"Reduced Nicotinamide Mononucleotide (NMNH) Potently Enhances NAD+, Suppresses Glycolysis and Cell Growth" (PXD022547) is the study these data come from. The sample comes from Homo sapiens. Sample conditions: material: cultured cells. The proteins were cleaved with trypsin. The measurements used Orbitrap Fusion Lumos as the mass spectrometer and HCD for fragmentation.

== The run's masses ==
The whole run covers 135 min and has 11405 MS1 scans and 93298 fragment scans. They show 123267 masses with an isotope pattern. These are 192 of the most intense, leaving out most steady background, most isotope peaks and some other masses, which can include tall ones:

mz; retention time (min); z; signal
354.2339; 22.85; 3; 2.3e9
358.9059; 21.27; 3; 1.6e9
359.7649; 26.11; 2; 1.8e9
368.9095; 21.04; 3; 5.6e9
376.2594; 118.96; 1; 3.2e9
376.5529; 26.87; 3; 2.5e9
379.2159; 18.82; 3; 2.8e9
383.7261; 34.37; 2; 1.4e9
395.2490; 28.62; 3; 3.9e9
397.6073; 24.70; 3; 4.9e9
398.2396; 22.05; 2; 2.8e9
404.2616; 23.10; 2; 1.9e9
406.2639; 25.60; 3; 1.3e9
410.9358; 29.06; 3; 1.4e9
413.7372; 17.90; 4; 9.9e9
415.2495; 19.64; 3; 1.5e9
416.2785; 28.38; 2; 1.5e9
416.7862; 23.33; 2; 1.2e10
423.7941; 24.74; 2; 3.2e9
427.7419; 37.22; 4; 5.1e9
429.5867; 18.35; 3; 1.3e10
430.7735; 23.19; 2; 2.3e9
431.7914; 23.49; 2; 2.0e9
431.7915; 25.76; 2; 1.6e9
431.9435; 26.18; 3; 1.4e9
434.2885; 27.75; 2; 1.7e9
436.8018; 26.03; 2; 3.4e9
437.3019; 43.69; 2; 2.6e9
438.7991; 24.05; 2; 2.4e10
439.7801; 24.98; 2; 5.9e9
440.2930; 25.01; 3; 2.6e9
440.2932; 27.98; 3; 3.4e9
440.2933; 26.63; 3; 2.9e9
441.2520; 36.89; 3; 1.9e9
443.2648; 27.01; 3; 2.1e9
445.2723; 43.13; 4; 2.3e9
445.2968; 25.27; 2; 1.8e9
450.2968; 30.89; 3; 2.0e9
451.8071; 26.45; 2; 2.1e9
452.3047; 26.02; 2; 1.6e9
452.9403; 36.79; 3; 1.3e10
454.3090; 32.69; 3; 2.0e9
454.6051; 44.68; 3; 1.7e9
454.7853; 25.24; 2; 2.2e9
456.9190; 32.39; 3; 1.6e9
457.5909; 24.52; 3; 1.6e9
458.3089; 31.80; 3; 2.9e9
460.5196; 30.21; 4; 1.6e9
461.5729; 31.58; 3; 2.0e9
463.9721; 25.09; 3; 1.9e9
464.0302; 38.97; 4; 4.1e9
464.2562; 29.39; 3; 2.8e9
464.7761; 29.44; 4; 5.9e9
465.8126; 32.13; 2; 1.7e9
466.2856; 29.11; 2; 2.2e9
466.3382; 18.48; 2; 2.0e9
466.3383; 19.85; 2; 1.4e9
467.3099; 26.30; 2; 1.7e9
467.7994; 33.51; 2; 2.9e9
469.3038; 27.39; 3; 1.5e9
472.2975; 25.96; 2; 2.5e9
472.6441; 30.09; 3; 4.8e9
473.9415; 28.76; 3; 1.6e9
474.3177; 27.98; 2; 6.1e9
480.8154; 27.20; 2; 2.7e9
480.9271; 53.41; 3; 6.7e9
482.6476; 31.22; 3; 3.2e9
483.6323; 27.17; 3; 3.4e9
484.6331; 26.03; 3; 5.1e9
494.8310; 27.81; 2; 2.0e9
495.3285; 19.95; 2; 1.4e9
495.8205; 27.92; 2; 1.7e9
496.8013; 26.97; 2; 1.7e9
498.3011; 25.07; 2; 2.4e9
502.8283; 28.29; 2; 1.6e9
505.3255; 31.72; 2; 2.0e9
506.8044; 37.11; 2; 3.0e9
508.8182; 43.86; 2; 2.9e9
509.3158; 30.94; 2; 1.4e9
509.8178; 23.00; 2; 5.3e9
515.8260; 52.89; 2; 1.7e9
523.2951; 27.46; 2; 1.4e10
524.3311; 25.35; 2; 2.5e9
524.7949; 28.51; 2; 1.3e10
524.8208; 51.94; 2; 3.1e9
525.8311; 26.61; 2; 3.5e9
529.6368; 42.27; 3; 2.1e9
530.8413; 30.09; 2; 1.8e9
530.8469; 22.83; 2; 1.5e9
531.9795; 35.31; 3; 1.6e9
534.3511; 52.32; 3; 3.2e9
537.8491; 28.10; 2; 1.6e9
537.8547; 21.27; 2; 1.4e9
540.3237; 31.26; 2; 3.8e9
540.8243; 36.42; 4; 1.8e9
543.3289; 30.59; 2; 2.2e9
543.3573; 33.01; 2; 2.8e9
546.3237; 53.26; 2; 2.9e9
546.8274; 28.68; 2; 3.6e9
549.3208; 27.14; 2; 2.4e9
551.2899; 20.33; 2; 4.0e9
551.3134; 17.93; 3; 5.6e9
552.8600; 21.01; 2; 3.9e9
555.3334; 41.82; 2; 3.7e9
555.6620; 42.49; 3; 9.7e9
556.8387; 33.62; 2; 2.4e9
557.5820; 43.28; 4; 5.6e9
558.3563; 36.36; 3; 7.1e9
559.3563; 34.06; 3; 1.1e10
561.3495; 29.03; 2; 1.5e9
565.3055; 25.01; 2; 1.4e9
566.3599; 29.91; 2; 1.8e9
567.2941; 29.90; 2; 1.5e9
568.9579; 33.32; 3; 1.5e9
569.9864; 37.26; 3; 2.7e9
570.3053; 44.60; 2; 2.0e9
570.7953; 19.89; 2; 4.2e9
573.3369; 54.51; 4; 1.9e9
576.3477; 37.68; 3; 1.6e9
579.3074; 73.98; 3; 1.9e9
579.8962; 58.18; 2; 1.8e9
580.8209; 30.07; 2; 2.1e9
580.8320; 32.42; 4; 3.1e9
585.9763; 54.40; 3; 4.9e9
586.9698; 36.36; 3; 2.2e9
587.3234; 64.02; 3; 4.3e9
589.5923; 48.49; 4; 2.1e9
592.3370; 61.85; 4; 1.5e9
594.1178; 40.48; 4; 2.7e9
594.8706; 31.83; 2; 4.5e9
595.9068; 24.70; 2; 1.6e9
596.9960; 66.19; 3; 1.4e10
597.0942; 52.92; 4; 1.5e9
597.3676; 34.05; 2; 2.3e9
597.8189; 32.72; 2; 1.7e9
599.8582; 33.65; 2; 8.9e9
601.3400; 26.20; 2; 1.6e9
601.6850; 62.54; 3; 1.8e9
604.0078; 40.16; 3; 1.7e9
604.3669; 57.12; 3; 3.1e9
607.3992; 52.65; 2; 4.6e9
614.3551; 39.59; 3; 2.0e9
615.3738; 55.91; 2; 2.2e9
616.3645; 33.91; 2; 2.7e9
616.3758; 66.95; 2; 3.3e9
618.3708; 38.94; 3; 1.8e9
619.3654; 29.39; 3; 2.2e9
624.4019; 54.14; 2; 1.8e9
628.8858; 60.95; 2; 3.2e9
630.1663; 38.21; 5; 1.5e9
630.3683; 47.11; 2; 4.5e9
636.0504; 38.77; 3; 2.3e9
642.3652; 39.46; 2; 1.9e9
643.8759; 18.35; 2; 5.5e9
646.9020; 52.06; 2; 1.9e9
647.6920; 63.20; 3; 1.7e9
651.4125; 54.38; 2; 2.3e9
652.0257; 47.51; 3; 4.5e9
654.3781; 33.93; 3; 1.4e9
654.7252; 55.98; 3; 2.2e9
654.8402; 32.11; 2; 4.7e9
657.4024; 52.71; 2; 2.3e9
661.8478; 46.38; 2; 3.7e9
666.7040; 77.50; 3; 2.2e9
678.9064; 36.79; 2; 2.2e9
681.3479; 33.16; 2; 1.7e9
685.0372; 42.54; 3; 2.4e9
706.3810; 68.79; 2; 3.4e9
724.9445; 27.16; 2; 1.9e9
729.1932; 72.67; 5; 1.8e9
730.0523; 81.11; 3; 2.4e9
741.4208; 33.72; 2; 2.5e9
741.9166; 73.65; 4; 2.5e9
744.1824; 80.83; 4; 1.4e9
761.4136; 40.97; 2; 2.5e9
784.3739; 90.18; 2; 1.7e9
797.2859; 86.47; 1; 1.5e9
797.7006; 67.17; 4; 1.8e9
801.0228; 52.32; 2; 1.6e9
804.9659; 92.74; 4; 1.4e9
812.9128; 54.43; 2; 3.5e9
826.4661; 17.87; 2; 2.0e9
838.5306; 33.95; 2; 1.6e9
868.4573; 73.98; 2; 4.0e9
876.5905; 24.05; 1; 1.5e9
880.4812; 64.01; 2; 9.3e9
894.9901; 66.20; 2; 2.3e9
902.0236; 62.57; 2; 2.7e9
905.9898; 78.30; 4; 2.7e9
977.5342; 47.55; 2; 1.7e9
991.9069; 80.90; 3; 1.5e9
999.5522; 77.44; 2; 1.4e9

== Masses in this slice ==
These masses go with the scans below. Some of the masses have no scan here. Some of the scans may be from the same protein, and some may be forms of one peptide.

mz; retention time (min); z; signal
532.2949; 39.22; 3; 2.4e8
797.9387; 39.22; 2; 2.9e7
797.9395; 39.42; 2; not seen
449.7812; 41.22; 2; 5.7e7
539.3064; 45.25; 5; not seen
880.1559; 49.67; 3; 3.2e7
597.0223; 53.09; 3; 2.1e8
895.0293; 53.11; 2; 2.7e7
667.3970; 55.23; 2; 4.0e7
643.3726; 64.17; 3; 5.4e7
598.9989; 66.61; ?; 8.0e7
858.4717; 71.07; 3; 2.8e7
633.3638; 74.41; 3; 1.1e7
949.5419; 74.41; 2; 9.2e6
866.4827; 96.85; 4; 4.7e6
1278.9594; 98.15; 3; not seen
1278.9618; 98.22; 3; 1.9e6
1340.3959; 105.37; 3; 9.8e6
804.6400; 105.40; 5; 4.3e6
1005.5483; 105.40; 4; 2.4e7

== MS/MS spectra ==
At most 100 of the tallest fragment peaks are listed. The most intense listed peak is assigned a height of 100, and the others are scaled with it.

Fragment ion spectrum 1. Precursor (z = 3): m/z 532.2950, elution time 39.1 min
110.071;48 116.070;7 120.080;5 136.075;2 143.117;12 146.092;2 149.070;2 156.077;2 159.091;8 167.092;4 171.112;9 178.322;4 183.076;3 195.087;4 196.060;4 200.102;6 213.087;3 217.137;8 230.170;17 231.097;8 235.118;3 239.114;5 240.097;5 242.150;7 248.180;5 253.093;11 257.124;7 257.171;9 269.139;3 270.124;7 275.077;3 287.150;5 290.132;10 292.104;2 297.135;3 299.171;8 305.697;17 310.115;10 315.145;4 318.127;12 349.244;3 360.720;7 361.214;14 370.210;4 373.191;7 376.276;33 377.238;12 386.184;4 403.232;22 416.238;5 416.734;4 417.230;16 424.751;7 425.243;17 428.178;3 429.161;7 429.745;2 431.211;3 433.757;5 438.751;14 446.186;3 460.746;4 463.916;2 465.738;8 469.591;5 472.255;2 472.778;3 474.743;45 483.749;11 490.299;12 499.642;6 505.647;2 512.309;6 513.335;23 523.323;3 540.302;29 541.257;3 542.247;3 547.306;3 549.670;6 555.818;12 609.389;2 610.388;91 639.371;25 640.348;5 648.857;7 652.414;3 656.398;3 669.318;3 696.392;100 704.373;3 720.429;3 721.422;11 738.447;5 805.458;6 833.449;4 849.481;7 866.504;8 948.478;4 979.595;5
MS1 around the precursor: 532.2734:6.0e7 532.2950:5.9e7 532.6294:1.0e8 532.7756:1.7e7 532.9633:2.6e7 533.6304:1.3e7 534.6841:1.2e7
Rank 1: VAQWMIQQPHK(+229.16)
Est. probability: 99%
Annotated peaks:
610.388: y3
110.071: Imm-H
376.276: y1
513.335: y2
305.697: y3++
425.243: y5-NH3++
230.170: intact tag
361.214: y4-NH3++
490.299: y6++
143.117: a2
555.818: y7++
721.422: y4-NH3
171.112: b2
257.171: y2++
866.504: y5
299.171: b3
159.091: Imm-W
849.481: y5-NH3
373.191: int. MIQ
648.857: y8++
433.757: y5++
979.595: y6
738.447: y4
640.348: y8-NH3++
386.184: int. AQW
370.210: int. IQQ
431.211: int. WMI
704.373: y9-NH3++
446.186: int. QWM
547.306: y7-NH3++

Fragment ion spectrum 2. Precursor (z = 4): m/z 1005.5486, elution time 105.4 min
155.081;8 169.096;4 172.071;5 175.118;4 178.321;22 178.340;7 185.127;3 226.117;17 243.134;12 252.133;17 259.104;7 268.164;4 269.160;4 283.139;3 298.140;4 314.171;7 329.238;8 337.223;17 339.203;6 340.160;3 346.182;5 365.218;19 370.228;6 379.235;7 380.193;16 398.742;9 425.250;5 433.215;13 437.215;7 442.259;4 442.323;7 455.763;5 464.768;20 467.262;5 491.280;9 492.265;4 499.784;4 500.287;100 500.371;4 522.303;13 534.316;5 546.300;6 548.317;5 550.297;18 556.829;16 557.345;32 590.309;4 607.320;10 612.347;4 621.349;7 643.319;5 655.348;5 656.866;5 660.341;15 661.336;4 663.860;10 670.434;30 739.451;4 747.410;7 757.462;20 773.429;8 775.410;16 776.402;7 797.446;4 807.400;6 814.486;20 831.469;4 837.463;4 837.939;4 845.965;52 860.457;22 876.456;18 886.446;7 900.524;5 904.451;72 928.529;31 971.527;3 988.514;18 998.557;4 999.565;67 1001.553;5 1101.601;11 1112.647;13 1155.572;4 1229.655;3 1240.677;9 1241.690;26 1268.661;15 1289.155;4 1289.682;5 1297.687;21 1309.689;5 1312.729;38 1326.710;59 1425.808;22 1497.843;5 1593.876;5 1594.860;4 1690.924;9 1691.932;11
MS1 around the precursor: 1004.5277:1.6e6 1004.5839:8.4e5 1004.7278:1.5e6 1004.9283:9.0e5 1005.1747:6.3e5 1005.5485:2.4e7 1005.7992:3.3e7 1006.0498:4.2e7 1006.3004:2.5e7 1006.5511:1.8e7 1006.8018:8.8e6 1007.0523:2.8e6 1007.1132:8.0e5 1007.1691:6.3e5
Rank 1: (+229.16)-VLDLSGNALEALPPGQGLGPAEPPGLPQLQSLNLSGNR
Est. probability: 99%
Annotated peaks:
999.565: b8
1326.710: y12
845.965: y16++
1312.729: b11
557.345: b3
928.529: b7
670.434: b4
1241.690: b10
1425.808: b12
860.457: y8
1297.687: y26++
814.486: b6
757.462: b5
365.218: int. LPPG
550.297: int. PPGQGL
988.514: y9
252.133: int. PPG
226.117: int. PQ
380.193: int. PPGQ
660.341: y6
1112.647: b9
433.215: y4
243.134: int. LE
1691.932: y16 isotope
1101.601: y10
663.860: y12++
1690.924: y16
155.081: int. PG
773.429: y7
329.238: b1
314.171: int. ALE
442.323: b2
259.104: int. SGN
437.215: int. PPGQG
379.235: int. ALPP
546.300: y5
339.203: int. LPQ
1309.689: y12-NH3
655.348: y12-NH3++
467.262: int. PQLQ
1593.876: y15
643.319: y6-NH3
346.182: y3
172.071: int. GN
739.451: b5-H2O
268.164: int. LGP
797.446: y15++
298.140: int. PAE
175.118: y1
169.096: int. PA
185.127: int. AL
340.160: int. PGQG
1229.655: y11
283.139: int. PGQ

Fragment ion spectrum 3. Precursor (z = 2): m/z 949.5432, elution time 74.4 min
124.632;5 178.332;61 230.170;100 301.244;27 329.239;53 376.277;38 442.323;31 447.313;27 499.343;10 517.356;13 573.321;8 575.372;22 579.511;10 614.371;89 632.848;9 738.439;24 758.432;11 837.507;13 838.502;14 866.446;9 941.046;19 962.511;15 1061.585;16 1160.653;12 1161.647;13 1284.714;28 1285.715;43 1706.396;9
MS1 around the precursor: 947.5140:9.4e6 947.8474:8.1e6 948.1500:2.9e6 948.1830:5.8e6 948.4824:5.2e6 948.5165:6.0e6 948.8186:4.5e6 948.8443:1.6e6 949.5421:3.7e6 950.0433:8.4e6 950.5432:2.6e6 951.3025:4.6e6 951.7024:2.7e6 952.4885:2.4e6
Rank 1: (+229.16)-VIGN(+0.98)GSFGVVYQAK(+229.16)
Est. probability: 99%
Annotated peaks:
230.170: intact tag
614.371: b4
329.239: b1
1285.715: y10 isotope
376.277: y1
442.323: b2
1284.714: y10
447.313: y2
301.244: a1
738.439: y4
575.372: y3
1061.585: b9
962.511: b8
837.507: y5
1161.647: b10 isotope
1160.653: b10
758.432: b6
499.343: b3

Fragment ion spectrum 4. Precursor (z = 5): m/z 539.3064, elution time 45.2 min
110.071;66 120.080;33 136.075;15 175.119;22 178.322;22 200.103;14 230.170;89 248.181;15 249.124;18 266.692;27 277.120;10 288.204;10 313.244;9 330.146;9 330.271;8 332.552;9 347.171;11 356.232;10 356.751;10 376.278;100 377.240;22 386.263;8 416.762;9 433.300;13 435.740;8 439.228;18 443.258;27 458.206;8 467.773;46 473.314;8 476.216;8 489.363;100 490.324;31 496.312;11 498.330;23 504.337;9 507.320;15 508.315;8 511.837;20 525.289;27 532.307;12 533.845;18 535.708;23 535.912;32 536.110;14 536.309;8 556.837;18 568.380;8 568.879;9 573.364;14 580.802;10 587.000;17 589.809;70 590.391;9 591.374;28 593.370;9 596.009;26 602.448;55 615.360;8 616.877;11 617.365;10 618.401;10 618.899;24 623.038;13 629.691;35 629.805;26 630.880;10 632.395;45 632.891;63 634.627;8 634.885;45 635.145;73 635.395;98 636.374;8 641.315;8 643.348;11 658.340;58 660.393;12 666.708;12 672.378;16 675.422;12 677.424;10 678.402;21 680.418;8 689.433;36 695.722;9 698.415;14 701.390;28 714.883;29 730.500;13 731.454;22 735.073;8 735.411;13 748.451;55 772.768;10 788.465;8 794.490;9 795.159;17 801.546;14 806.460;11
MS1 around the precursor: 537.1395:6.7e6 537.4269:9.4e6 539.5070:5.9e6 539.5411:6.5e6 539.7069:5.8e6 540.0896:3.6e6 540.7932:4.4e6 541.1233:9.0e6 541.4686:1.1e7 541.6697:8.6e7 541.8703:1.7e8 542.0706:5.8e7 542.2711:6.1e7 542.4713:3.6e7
Rank 1: (+229.16)-FLTSQTK(+229.16)LHEDLC(+57.02)EK(+229.16)R
Est. probability: 99%
Annotated peaks:
230.170: intact tag
589.809: y7++
110.071: Imm-H
632.891: b7++
658.340: y8++
467.773: y5++
689.433: b8++
629.691: y11+++
120.080: Imm-F
535.912: p-H2O^5 isotope
490.324: b2
714.883: y9++
701.390: y13+++
591.374: b3
525.289: y6++
266.692: y2++
596.009: y10+++
535.708: p-H2O^5
175.119: y1
377.240: b1
678.402: b4
439.228: y8+++
587.000: b11+++
672.378: y12+++
536.110: p-H2O^5 2nd isotope
573.364: b3-H2O
735.411: y14+++ isotope
660.393: b4-H2O
806.460: b5
580.802: y7-H2O++
772.768: y15+++
536.309: p-H2O^5 3rd isotope
735.073: y14+++

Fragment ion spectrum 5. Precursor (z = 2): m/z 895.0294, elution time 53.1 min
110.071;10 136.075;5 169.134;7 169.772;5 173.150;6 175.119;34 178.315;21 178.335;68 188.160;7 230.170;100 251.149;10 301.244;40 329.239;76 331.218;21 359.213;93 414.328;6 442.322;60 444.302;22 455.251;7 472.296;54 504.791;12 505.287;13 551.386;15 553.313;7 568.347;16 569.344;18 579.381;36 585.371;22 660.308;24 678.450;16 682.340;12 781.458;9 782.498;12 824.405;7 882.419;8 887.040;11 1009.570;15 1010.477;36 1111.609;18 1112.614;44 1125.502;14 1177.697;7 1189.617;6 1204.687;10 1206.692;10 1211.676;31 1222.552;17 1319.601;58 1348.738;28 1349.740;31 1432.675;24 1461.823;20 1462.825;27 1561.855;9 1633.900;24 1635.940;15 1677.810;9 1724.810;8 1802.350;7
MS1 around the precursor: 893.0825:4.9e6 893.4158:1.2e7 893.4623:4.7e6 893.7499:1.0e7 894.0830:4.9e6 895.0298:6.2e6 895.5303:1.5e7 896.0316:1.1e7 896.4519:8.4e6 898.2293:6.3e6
Rank 1: (+229.16)-VLHVSENPVPLTVR
Est. probability: 99%
Annotated peaks:
230.170: intact tag
329.239: b1
442.322: b2
301.244: a1
579.381: b3
175.119: y1
585.371: y5
1111.609: y10
568.347: y5-NH3
678.450: b4
551.386: a3
505.287: b7++ isotope
504.791: b7++
1204.687: b9
110.071: Imm-H
553.313: b8++
414.328: a2
Apparently also in the isolation window: (+229.16)-ELPPDQAEYC(+57.02)IAR [z=2] - b2 472.296, y7 882.419, y8 1010.477, y9 1125.502, y10 1222.552, y11 1319.601

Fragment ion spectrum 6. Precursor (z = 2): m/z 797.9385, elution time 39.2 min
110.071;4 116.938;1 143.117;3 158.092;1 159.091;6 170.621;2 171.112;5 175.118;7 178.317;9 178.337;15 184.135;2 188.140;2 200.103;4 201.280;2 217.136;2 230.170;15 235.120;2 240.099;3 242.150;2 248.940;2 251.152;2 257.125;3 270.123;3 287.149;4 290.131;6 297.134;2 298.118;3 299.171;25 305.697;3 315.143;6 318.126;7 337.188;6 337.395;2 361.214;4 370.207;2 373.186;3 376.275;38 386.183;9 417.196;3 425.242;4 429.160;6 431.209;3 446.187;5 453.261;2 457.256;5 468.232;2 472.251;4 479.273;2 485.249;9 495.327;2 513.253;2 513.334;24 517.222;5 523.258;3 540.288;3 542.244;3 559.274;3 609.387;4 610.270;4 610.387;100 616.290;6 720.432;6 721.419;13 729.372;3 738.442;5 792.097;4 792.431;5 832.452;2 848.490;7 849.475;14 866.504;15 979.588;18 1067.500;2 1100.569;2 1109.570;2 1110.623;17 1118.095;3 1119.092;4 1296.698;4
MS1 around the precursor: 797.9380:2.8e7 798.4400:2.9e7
The same neutral mass as scan 1, at another charge and at about the same time. Shared peaks include that scan's b2, b3, y1, y2, y3, y4, y5 and y6.
Rank 1: VAQWMIQQPHK(+229.16)
Est. probability: 99%
Annotated peaks:
610.387: y3
376.275: y1
299.171: b3
513.334: y2
979.588: y6
1110.623: y7
866.504: y5
230.170: intact tag
849.475: y5-NH3
721.419: y4-NH3
386.183: int. AQW
485.249: b4
318.126: int. WM
290.131: int. WM-CO
720.432: y4-H2O
616.290: b5
315.143: int. QW
159.091: Imm-W
457.256: a4
171.112: b2
446.187: int. QWM
738.442: y4
517.222: int. AQWM
200.103: int. AQ
425.242: y5-NH3++
287.149: int. QW-CO
110.071: Imm-H
1296.698: y8
729.372: b6
257.125: int. QQ
431.209: int. WMI
143.117: a2
370.207: int. IQQ
242.150: int. IQ
235.120: int. PH
495.327: y2-H2O

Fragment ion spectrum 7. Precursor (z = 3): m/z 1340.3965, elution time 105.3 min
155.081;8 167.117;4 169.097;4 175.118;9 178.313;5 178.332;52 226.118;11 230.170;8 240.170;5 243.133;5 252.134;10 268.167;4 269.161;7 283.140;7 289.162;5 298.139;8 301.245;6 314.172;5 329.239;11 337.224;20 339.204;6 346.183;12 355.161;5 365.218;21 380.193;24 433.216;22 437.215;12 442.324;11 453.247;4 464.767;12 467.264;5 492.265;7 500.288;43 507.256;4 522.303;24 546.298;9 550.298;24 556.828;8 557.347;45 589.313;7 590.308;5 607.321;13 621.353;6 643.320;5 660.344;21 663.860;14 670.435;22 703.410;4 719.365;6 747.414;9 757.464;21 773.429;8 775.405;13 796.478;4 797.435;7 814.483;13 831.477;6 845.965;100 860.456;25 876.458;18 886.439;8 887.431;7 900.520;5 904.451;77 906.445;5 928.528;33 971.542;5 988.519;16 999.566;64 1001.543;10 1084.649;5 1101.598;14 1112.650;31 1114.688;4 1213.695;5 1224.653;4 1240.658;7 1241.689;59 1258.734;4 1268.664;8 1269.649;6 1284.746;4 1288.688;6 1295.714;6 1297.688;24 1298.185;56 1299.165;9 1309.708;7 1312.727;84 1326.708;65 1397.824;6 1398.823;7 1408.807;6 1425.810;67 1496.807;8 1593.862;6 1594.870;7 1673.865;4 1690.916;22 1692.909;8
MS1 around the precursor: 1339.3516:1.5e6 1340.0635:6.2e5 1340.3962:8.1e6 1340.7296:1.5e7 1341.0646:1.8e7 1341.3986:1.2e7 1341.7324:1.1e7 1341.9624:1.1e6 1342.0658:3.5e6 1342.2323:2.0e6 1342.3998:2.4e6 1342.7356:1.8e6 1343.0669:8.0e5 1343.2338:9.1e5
Same neutral mass as scan 2, at another charge and at about the same time. The peaks in common include scan 2's y10, y12, y12++, y15, y15++, y16, y16++ and y26++.
Rank 1: (+229.16)-VLDLSGNALEALPPGQGLGPAEPPGLPQLQSLNLSGNR
Est. probability: 99%
Annotated peaks:
845.965: y16++
1312.727: b11
1425.810: b12
1326.708: y12
999.566: b8
1241.689: b10
1298.185: y26++ isotope
557.347: b3
928.528: b7
1112.650: b9
860.456: y8
1297.688: y26++
380.193: int. PPGQ
550.298: int. PPGQGL
433.216: y4
1690.916: y16
670.435: b4
365.218: int. LPPG
660.344: y6
757.464: b5
988.519: y9
663.860: y12++
1101.598: y10
814.483: b6
437.215: int. PPGQG
346.183: y3
329.239: b1
226.118: int. PQ
442.324: b2
252.134: int. PPG
546.298: y5
175.118: y1
1496.807: y14
230.170: intact tag
298.139: int. PAE
155.081: int. PG
773.429: y7
797.435: y15++
283.140: int. PGQ
1594.870: y15 isotope
1240.658: y25-NH3++
1398.823: a12 isotope
339.204: int. LPQ
301.245: a1
1288.688: y26-H2O++
1295.714: b11-NH3
1593.862: y15
1397.824: a12
243.133: int. LE
355.161: int. GPAE
289.162: y2
314.172: int. ALE
1084.649: a9
643.320: y6-NH3
467.264: int. PQLQ
1213.695: a10
1224.653: b10-NH3
268.167: int. LGP
169.097: int. PA
796.478: b6-H2O
453.247: int. PGQGL

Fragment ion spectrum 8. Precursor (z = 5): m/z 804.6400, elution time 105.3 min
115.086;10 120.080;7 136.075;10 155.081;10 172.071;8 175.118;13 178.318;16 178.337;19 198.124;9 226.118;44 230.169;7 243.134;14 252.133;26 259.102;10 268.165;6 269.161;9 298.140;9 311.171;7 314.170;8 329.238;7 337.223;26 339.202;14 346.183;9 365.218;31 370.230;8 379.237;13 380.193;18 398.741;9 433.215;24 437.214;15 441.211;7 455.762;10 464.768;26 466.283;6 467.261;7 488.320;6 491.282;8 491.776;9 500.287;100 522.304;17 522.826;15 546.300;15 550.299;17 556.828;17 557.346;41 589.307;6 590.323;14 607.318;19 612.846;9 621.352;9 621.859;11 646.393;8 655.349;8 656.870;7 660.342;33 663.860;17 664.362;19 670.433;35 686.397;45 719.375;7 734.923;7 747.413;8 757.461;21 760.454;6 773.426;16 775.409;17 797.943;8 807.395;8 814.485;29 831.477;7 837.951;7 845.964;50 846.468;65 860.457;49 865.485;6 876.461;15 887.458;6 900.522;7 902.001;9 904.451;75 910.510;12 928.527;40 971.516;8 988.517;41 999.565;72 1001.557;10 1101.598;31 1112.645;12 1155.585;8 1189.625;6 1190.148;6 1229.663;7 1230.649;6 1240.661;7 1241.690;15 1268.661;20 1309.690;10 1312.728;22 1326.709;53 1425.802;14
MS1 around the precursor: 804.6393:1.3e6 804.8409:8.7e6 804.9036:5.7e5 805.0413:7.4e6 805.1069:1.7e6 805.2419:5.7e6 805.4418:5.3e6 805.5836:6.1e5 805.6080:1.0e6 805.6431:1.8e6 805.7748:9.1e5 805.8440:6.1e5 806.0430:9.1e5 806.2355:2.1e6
The same neutral mass as scan 2, in a different charge state and at about the same time. Recurring here: that scan's y7, y8, y9, y10, y11, y12, y12++ and y16++.
Rank 1: (+229.16)-VLDLSGNALEALPPGQGLGPAEPPGLPQLQSLNLSGNR
Est. probability: 99%
Annotated peaks:
999.565: b8
846.468: y16++ isotope
1326.709: y12
845.964: y16++
860.457: y8
226.118: int. GPA
557.346: b3
988.517: y9
928.527: b7
670.433: b4
660.342: y6
365.218: int. LPPG
1101.598: y10
814.485: b6
252.133: int. PPG
433.215: y4
1312.728: b11
757.461: b5
664.362: y12++ isotope
380.193: int. PPGQ
550.299: int. PPGQGL
663.860: y12++
773.426: y7
1241.690: b10
437.214: int. PPGQG
546.300: y5
1425.802: b12
339.202: int. LPQ
175.118: y1
1112.645: b9
910.510: b7-H2O
259.102: int. SGN
1309.690: y12-NH3
346.183: y3
298.140: int. PAE
314.170: int. ALE
655.349: y12-NH3++
329.238: b1
1229.663: y11
230.169: intact tag
467.261: int. PQLQ
268.165: int. LGP

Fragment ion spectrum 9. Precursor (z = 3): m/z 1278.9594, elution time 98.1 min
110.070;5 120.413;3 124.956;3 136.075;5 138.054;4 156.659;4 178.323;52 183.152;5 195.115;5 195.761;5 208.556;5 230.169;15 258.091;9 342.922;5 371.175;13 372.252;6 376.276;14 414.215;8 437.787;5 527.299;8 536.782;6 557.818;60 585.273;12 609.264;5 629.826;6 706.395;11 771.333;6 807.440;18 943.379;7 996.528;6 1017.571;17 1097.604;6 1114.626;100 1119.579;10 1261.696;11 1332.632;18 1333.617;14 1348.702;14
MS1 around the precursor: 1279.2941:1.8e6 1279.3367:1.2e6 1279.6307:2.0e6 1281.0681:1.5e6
Rank 1: YLHLLDGNENYPC(+57.02)LVDADGDVISFPPITNSEK(+229.16)
Est. probability: 90%
Annotated peaks:
1114.626: y8
557.818: y8++
807.440: y5
1332.632: b11
1017.571: y7
230.169: intact tag
376.276: y1
371.175: int. PC(+57.02)L
585.273: b10++
1261.696: y9
706.395: y4
258.091: int. PC(+57.02)
527.299: b4
414.215: b3
1097.604: y8-NH3
110.070: Imm-H
195.115: int. PP
136.075: Imm-Y

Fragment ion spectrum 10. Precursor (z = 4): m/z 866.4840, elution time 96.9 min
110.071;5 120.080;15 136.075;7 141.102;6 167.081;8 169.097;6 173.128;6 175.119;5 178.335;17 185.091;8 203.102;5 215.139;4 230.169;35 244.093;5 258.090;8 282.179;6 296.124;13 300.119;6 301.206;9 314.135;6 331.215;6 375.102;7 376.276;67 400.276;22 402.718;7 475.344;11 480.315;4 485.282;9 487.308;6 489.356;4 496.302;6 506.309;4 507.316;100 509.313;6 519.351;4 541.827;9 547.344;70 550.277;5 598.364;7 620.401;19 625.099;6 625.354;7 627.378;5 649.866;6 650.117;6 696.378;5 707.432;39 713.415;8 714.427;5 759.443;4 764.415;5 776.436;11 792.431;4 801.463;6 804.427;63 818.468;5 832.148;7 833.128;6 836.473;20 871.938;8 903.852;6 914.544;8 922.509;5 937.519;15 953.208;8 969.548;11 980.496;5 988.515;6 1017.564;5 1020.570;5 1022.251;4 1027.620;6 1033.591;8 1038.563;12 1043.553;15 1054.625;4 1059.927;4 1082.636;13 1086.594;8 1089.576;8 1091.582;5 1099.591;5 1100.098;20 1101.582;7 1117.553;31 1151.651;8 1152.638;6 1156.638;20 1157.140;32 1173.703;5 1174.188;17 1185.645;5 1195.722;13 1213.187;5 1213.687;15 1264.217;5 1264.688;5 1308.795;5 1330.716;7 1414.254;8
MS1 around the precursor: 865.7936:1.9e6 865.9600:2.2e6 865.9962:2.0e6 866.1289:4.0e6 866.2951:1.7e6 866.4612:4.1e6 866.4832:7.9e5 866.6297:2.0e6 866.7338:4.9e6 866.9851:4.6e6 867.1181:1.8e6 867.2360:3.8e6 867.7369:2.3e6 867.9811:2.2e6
Rank 1: (+229.16)-AVFPC(+57.02)PSEPALSK(+229.16)NELILTTESIMK(+229.16)
Est. probability: 99%
Annotated peaks:
507.316: y2
547.344: b3
376.276: y1
804.427: b5
707.432: y4
230.169: intact tag
1157.140: b17++ isotope
1117.553: b8
400.276: b2
836.473: y5
1156.638: b17++
1100.098: b16++
620.401: y3
120.080: Imm-F
937.519: y6
1043.553: b15++
296.124: int. PSE-H2O
1038.563: y7
776.436: a5
301.206: b1
167.081: int. PS-H2O
258.090: int. PC(+57.02)
185.091: int. PS
1151.651: y8
988.515: b7
314.135: int. PSE
282.179: int. PAL
141.102: int. PA-CO
169.097: int. PA
1173.703: y17++
1213.187: b18++
203.102: int. TT
1020.570: y7-H2O
818.468: y5-H2O
244.093: int. NE
1091.582: b16-NH3++
519.351: a3
215.139: int. LT

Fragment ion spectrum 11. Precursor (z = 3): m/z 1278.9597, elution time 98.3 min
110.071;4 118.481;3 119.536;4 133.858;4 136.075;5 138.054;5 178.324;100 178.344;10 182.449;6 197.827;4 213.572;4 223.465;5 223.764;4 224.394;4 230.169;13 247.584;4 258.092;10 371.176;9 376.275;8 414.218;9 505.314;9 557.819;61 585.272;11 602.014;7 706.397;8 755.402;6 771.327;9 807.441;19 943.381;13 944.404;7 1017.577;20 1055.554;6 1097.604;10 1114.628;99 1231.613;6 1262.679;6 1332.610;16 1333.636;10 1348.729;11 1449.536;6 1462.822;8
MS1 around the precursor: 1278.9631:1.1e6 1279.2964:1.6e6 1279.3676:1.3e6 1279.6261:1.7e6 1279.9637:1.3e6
Same precursor as scan 9 and at about the same time. The peaks in common include scan 9's b10++, b11, y1, y4, y5, y7, y8 and y8++.
Rank 1: YLHLLDGNENYPC(+57.02)LVDADGDVISFPPITNSEK(+229.16)
Est. probability: 90%
Annotated peaks:
1114.628: y8
557.819: y8++
1017.577: y7
807.441: y5
1332.610: b11
230.169: intact tag
1348.729: y10
585.272: b10++
258.092: int. PC(+57.02)
1097.604: y8-NH3
371.176: int. PC(+57.02)L
505.314: y2
414.218: b3
706.397: y4
376.275: y1
755.402: b6
136.075: Imm-Y
110.071: Imm-H

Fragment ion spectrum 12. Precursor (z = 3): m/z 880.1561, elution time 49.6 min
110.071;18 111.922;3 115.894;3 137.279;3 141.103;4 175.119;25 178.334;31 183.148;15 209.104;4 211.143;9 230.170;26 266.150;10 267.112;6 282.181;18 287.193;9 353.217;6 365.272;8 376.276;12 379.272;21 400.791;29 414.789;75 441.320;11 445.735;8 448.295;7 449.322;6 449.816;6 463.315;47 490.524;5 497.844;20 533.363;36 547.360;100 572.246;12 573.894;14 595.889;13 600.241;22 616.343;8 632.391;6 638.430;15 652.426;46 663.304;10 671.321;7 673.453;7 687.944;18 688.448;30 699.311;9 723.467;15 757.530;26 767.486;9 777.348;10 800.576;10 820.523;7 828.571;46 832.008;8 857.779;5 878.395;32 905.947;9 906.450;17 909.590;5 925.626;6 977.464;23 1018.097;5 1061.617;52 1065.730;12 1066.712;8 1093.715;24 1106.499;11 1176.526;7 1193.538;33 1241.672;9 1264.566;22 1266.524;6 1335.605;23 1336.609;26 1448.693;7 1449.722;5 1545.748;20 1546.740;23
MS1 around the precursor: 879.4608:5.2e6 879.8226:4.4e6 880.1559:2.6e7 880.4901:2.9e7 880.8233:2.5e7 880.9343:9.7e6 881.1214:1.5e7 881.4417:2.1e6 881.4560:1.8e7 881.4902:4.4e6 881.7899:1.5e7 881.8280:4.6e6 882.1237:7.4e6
Rank 1: (+229.16)-GLK(+229.16)APPAPLAASEVTNSNSAER
Est. probability: 99%
Annotated peaks:
547.360: b7++
414.789: b4++
463.315: b5++
828.571: b4
652.426: b9++
1193.538: y11
878.395: y8
688.448: b10++ isotope
230.170: intact tag
757.530: b3
1336.609: y13 isotope
175.119: y1
1093.715: b7
1335.605: y13
977.464: y9
1546.740: y15 isotope
1264.566: y12
379.272: b3++
1545.748: y15
687.944: b10++
282.181: int. APL
906.450: y18++ isotope
723.467: b11++
183.148: int. PL-CO
595.889: b8++
1106.499: y10
266.150: int. APP
800.576: a4
777.348: y7
663.304: y6
211.143: int. PL
905.947: y18++
287.193: b1
1176.526: y11-NH3
1448.693: y14
353.217: int. APLA
925.626: b5

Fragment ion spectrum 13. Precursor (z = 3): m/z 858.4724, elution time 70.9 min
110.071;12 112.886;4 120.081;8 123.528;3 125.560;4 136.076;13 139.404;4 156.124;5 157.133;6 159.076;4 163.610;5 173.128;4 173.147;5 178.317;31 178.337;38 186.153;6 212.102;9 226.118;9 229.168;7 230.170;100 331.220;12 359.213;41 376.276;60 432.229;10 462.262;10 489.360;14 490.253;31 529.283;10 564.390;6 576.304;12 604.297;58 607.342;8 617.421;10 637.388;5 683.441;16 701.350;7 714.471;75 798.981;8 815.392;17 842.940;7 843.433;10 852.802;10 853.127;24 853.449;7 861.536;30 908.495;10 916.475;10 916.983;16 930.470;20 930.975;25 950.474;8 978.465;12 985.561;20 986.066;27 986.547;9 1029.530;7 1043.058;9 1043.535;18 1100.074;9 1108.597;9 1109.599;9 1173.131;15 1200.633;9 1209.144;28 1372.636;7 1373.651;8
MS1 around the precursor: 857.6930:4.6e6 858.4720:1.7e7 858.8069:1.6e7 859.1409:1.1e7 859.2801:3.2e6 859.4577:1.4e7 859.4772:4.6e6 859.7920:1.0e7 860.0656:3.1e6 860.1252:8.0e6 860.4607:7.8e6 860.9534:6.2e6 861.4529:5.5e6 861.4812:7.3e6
Rank 1: (+229.16)-EMNPNYTEFK(+229.16)FPQIK(+229.16)
Est. probability: 99%
Annotated peaks:
230.170: intact tag
714.471: y4
376.276: y1
604.297: b3
359.213: b1
490.253: b2
861.536: y5
986.066: y12++ isotope
930.975: b11++ isotope
985.561: y12++
930.470: b11++
815.392: b5
683.441: y7++
489.360: y2
136.076: Imm-Y
576.304: a3
331.220: a1
852.802: p-NH3+++
617.421: y3
462.262: a2
212.102: int. NP
226.118: int. PQ
120.081: Imm-F
701.350: b4

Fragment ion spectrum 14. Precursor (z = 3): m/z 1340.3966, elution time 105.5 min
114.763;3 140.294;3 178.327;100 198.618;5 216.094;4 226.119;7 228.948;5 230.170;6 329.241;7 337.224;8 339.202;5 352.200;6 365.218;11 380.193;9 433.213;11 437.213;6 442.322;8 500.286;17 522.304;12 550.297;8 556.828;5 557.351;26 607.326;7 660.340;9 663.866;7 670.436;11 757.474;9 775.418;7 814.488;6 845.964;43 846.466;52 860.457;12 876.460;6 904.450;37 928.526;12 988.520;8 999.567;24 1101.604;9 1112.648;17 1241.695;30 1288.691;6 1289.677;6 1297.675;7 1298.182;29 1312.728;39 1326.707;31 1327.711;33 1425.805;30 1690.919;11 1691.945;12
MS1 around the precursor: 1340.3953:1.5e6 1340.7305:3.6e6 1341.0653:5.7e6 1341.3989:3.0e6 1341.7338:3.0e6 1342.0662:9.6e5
The same precursor as scan 7 and at about the same time. Recurring here: that scan's y8, y9, y10, y12, y12++, y16, y16++ and y26++.
Rank 1: (+229.16)-VLDLSGNALEALPPGQGLGPAEPPGLPQLQSLNLSGNR
Est. probability: 99%
Annotated peaks:
846.466: y16++ isotope
845.964: y16++
1312.728: b11
1327.711: y12 isotope
1326.707: y12
1425.805: b12
1241.695: b10
557.351: b3
999.567: b8
1112.648: b9
928.526: b7
860.457: y8
670.436: b4
365.218: int. LPPG
433.213: y4
1690.919: y16
757.474: b5
660.340: y6
380.193: int. PPGQ
1101.604: y10
550.297: int. PPGQGL
442.322: b2
988.520: y9
329.241: b1
663.866: y12++
226.119: int. PQ
1297.675: y26++
230.170: intact tag
814.488: b6
437.213: int. PPGQG
1288.691: y26-H2O++
339.202: int. LPQ

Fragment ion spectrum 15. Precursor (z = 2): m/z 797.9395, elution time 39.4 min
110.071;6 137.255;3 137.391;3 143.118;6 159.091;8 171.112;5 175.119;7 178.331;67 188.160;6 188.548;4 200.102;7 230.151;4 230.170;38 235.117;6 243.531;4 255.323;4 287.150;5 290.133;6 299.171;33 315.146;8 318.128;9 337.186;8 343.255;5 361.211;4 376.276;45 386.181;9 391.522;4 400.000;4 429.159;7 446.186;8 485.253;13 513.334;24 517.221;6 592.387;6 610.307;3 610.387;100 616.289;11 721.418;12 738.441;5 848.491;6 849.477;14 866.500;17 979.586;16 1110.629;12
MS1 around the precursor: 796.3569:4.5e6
Same neutral mass as scan 1, at another charge and at about the same time. The peaks in common include scan 1's b2, b3, y1, y2, y3, y4, y5 and y6.
Rank 1: VAQWMIQQPHK(+229.16)
Est. probability: 99%
Annotated peaks:
610.387: y3
376.276: y1
230.170: intact tag
299.171: b3
513.334: y2
866.500: y5
979.586: y6
849.477: y5-NH3
485.253: b4
721.418: y4-NH3
1110.629: y7
616.289: b5
386.181: int. AQW
318.128: int. WM
446.186: int. QWM
315.146: int. QW
159.091: Imm-W
200.102: int. AQ
517.221: int. AQWM
290.133: int. WM-CO
235.117: int. PH
110.071: Imm-H
143.118: a2
287.150: int. QW-CO
171.112: b2
738.441: y4
610.307: b10++

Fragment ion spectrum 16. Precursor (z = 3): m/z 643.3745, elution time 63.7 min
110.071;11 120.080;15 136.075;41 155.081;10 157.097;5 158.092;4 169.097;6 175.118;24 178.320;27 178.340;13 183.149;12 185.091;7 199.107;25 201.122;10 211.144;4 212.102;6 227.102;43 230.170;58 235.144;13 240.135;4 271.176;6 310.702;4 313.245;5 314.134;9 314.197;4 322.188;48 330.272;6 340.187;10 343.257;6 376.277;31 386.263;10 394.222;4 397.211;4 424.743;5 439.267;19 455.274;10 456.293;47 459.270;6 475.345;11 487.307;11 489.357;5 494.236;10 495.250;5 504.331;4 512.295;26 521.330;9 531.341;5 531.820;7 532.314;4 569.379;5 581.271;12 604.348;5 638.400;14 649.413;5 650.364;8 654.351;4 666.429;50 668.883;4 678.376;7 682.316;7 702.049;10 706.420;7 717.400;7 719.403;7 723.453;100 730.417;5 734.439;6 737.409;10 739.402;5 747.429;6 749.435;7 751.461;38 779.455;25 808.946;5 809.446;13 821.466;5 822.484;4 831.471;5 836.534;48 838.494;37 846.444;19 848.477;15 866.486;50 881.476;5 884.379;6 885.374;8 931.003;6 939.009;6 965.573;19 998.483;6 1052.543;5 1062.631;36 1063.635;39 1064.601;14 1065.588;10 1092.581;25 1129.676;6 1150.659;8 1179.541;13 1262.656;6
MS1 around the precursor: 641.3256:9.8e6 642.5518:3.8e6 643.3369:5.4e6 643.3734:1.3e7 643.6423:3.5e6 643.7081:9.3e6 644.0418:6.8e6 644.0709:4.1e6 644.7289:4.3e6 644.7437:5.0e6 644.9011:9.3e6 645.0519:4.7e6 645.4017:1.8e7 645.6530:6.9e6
Rank 1: RNALGPGLSPELGPLPALR
Est. probability: 99%
Annotated peaks:
723.453: y7
666.429: y6
866.486: b9
836.534: y8
456.293: y4
1063.635: y10 isotope
751.461: a8
838.494: a9
1062.631: y10
512.295: b5
1092.581: b11
779.455: b8
175.118: y1
439.267: y4-NH3
965.573: y9
848.477: b9-H2O
340.187: int. PEL
455.274: b4
314.134: int. SPE
531.820: y10++
706.420: y7-NH3
271.176: y2-NH3
212.102: int. GPG
569.379: y5
424.743: b9-H2O++
314.197: a3
397.211: int. PELG
158.092: y1-NH3

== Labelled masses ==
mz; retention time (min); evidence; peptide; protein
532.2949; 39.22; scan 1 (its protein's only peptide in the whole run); VAQWMIQQPHK(+229.16); ADK (rests on one peptide)
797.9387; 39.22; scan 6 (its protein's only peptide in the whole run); VAQWMIQQPHK(+229.16); ADK (rests on one peptide)
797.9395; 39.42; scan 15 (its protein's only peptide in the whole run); VAQWMIQQPHK(+229.16); ADK (rests on one peptide)
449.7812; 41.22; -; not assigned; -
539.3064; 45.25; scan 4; (+229.16)-FLTSQTK(+229.16)LHEDLC(+57.02)EK(+229.16)R; LRRC47
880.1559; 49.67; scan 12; (+229.16)-GLK(+229.16)APPAPLAASEVTNSNSAER; LEMD3
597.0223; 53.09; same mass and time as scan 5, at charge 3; (+229.16)-VLHVSENPVPLTVR; LRRC47
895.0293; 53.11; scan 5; (+229.16)-VLHVSENPVPLTVR; LRRC47
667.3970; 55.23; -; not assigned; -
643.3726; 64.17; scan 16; RNALGPGLSPELGPLPALR; LRRC47
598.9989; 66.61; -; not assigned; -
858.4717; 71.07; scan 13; (+229.16)-EMNPNYTEFK(+229.16)FPQIK(+229.16); GSK3B (or a close relative)
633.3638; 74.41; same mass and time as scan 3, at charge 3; (+229.16)-VIGN(+0.98)GSFGVVYQAK(+229.16); GSK3B
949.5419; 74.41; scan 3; (+229.16)-VIGN(+0.98)GSFGVVYQAK(+229.16); GSK3B
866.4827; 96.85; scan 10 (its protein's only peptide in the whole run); (+229.16)-AVFPC(+57.02)PSEPALSK(+229.16)NELILTTESIMK(+229.16); POLR3A (rests on one peptide)
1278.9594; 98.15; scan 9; YLHLLDGNENYPC(+57.02)LVDADGDVISFPPITNSEK(+229.16); LRRC47
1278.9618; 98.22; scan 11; YLHLLDGNENYPC(+57.02)LVDADGDVISFPPITNSEK(+229.16); LRRC47
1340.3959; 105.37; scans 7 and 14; (+229.16)-VLDLSGNALEALPPGQGLGPAEPPGLPQLQSLNLSGNR; LRRC47
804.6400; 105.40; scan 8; (+229.16)-VLDLSGNALEALPPGQGLGPAEPPGLPQLQSLNLSGNR; LRRC47
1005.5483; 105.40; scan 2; (+229.16)-VLDLSGNALEALPPGQGLGPAEPPGLPQLQSLNLSGNR; LRRC47

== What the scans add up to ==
- Scans 2, 4, 5, 7, 8, 9, 11, 14 and 16: 5 peptides of Leucine-rich repeat-containing protein 47 (LRRC47, Q8N1G4). These scans cover residues 84-140, 311-324, 355-370 and 438-469 of its 583 residues.
- Scans 3 and 13: 2 peptides of Glycogen synthase kinase-3 beta (GSK3B, P49841). These scans cover residues 61-74 and 283-297 of its 420 residues. 1 of the peptides could also come from a close relative.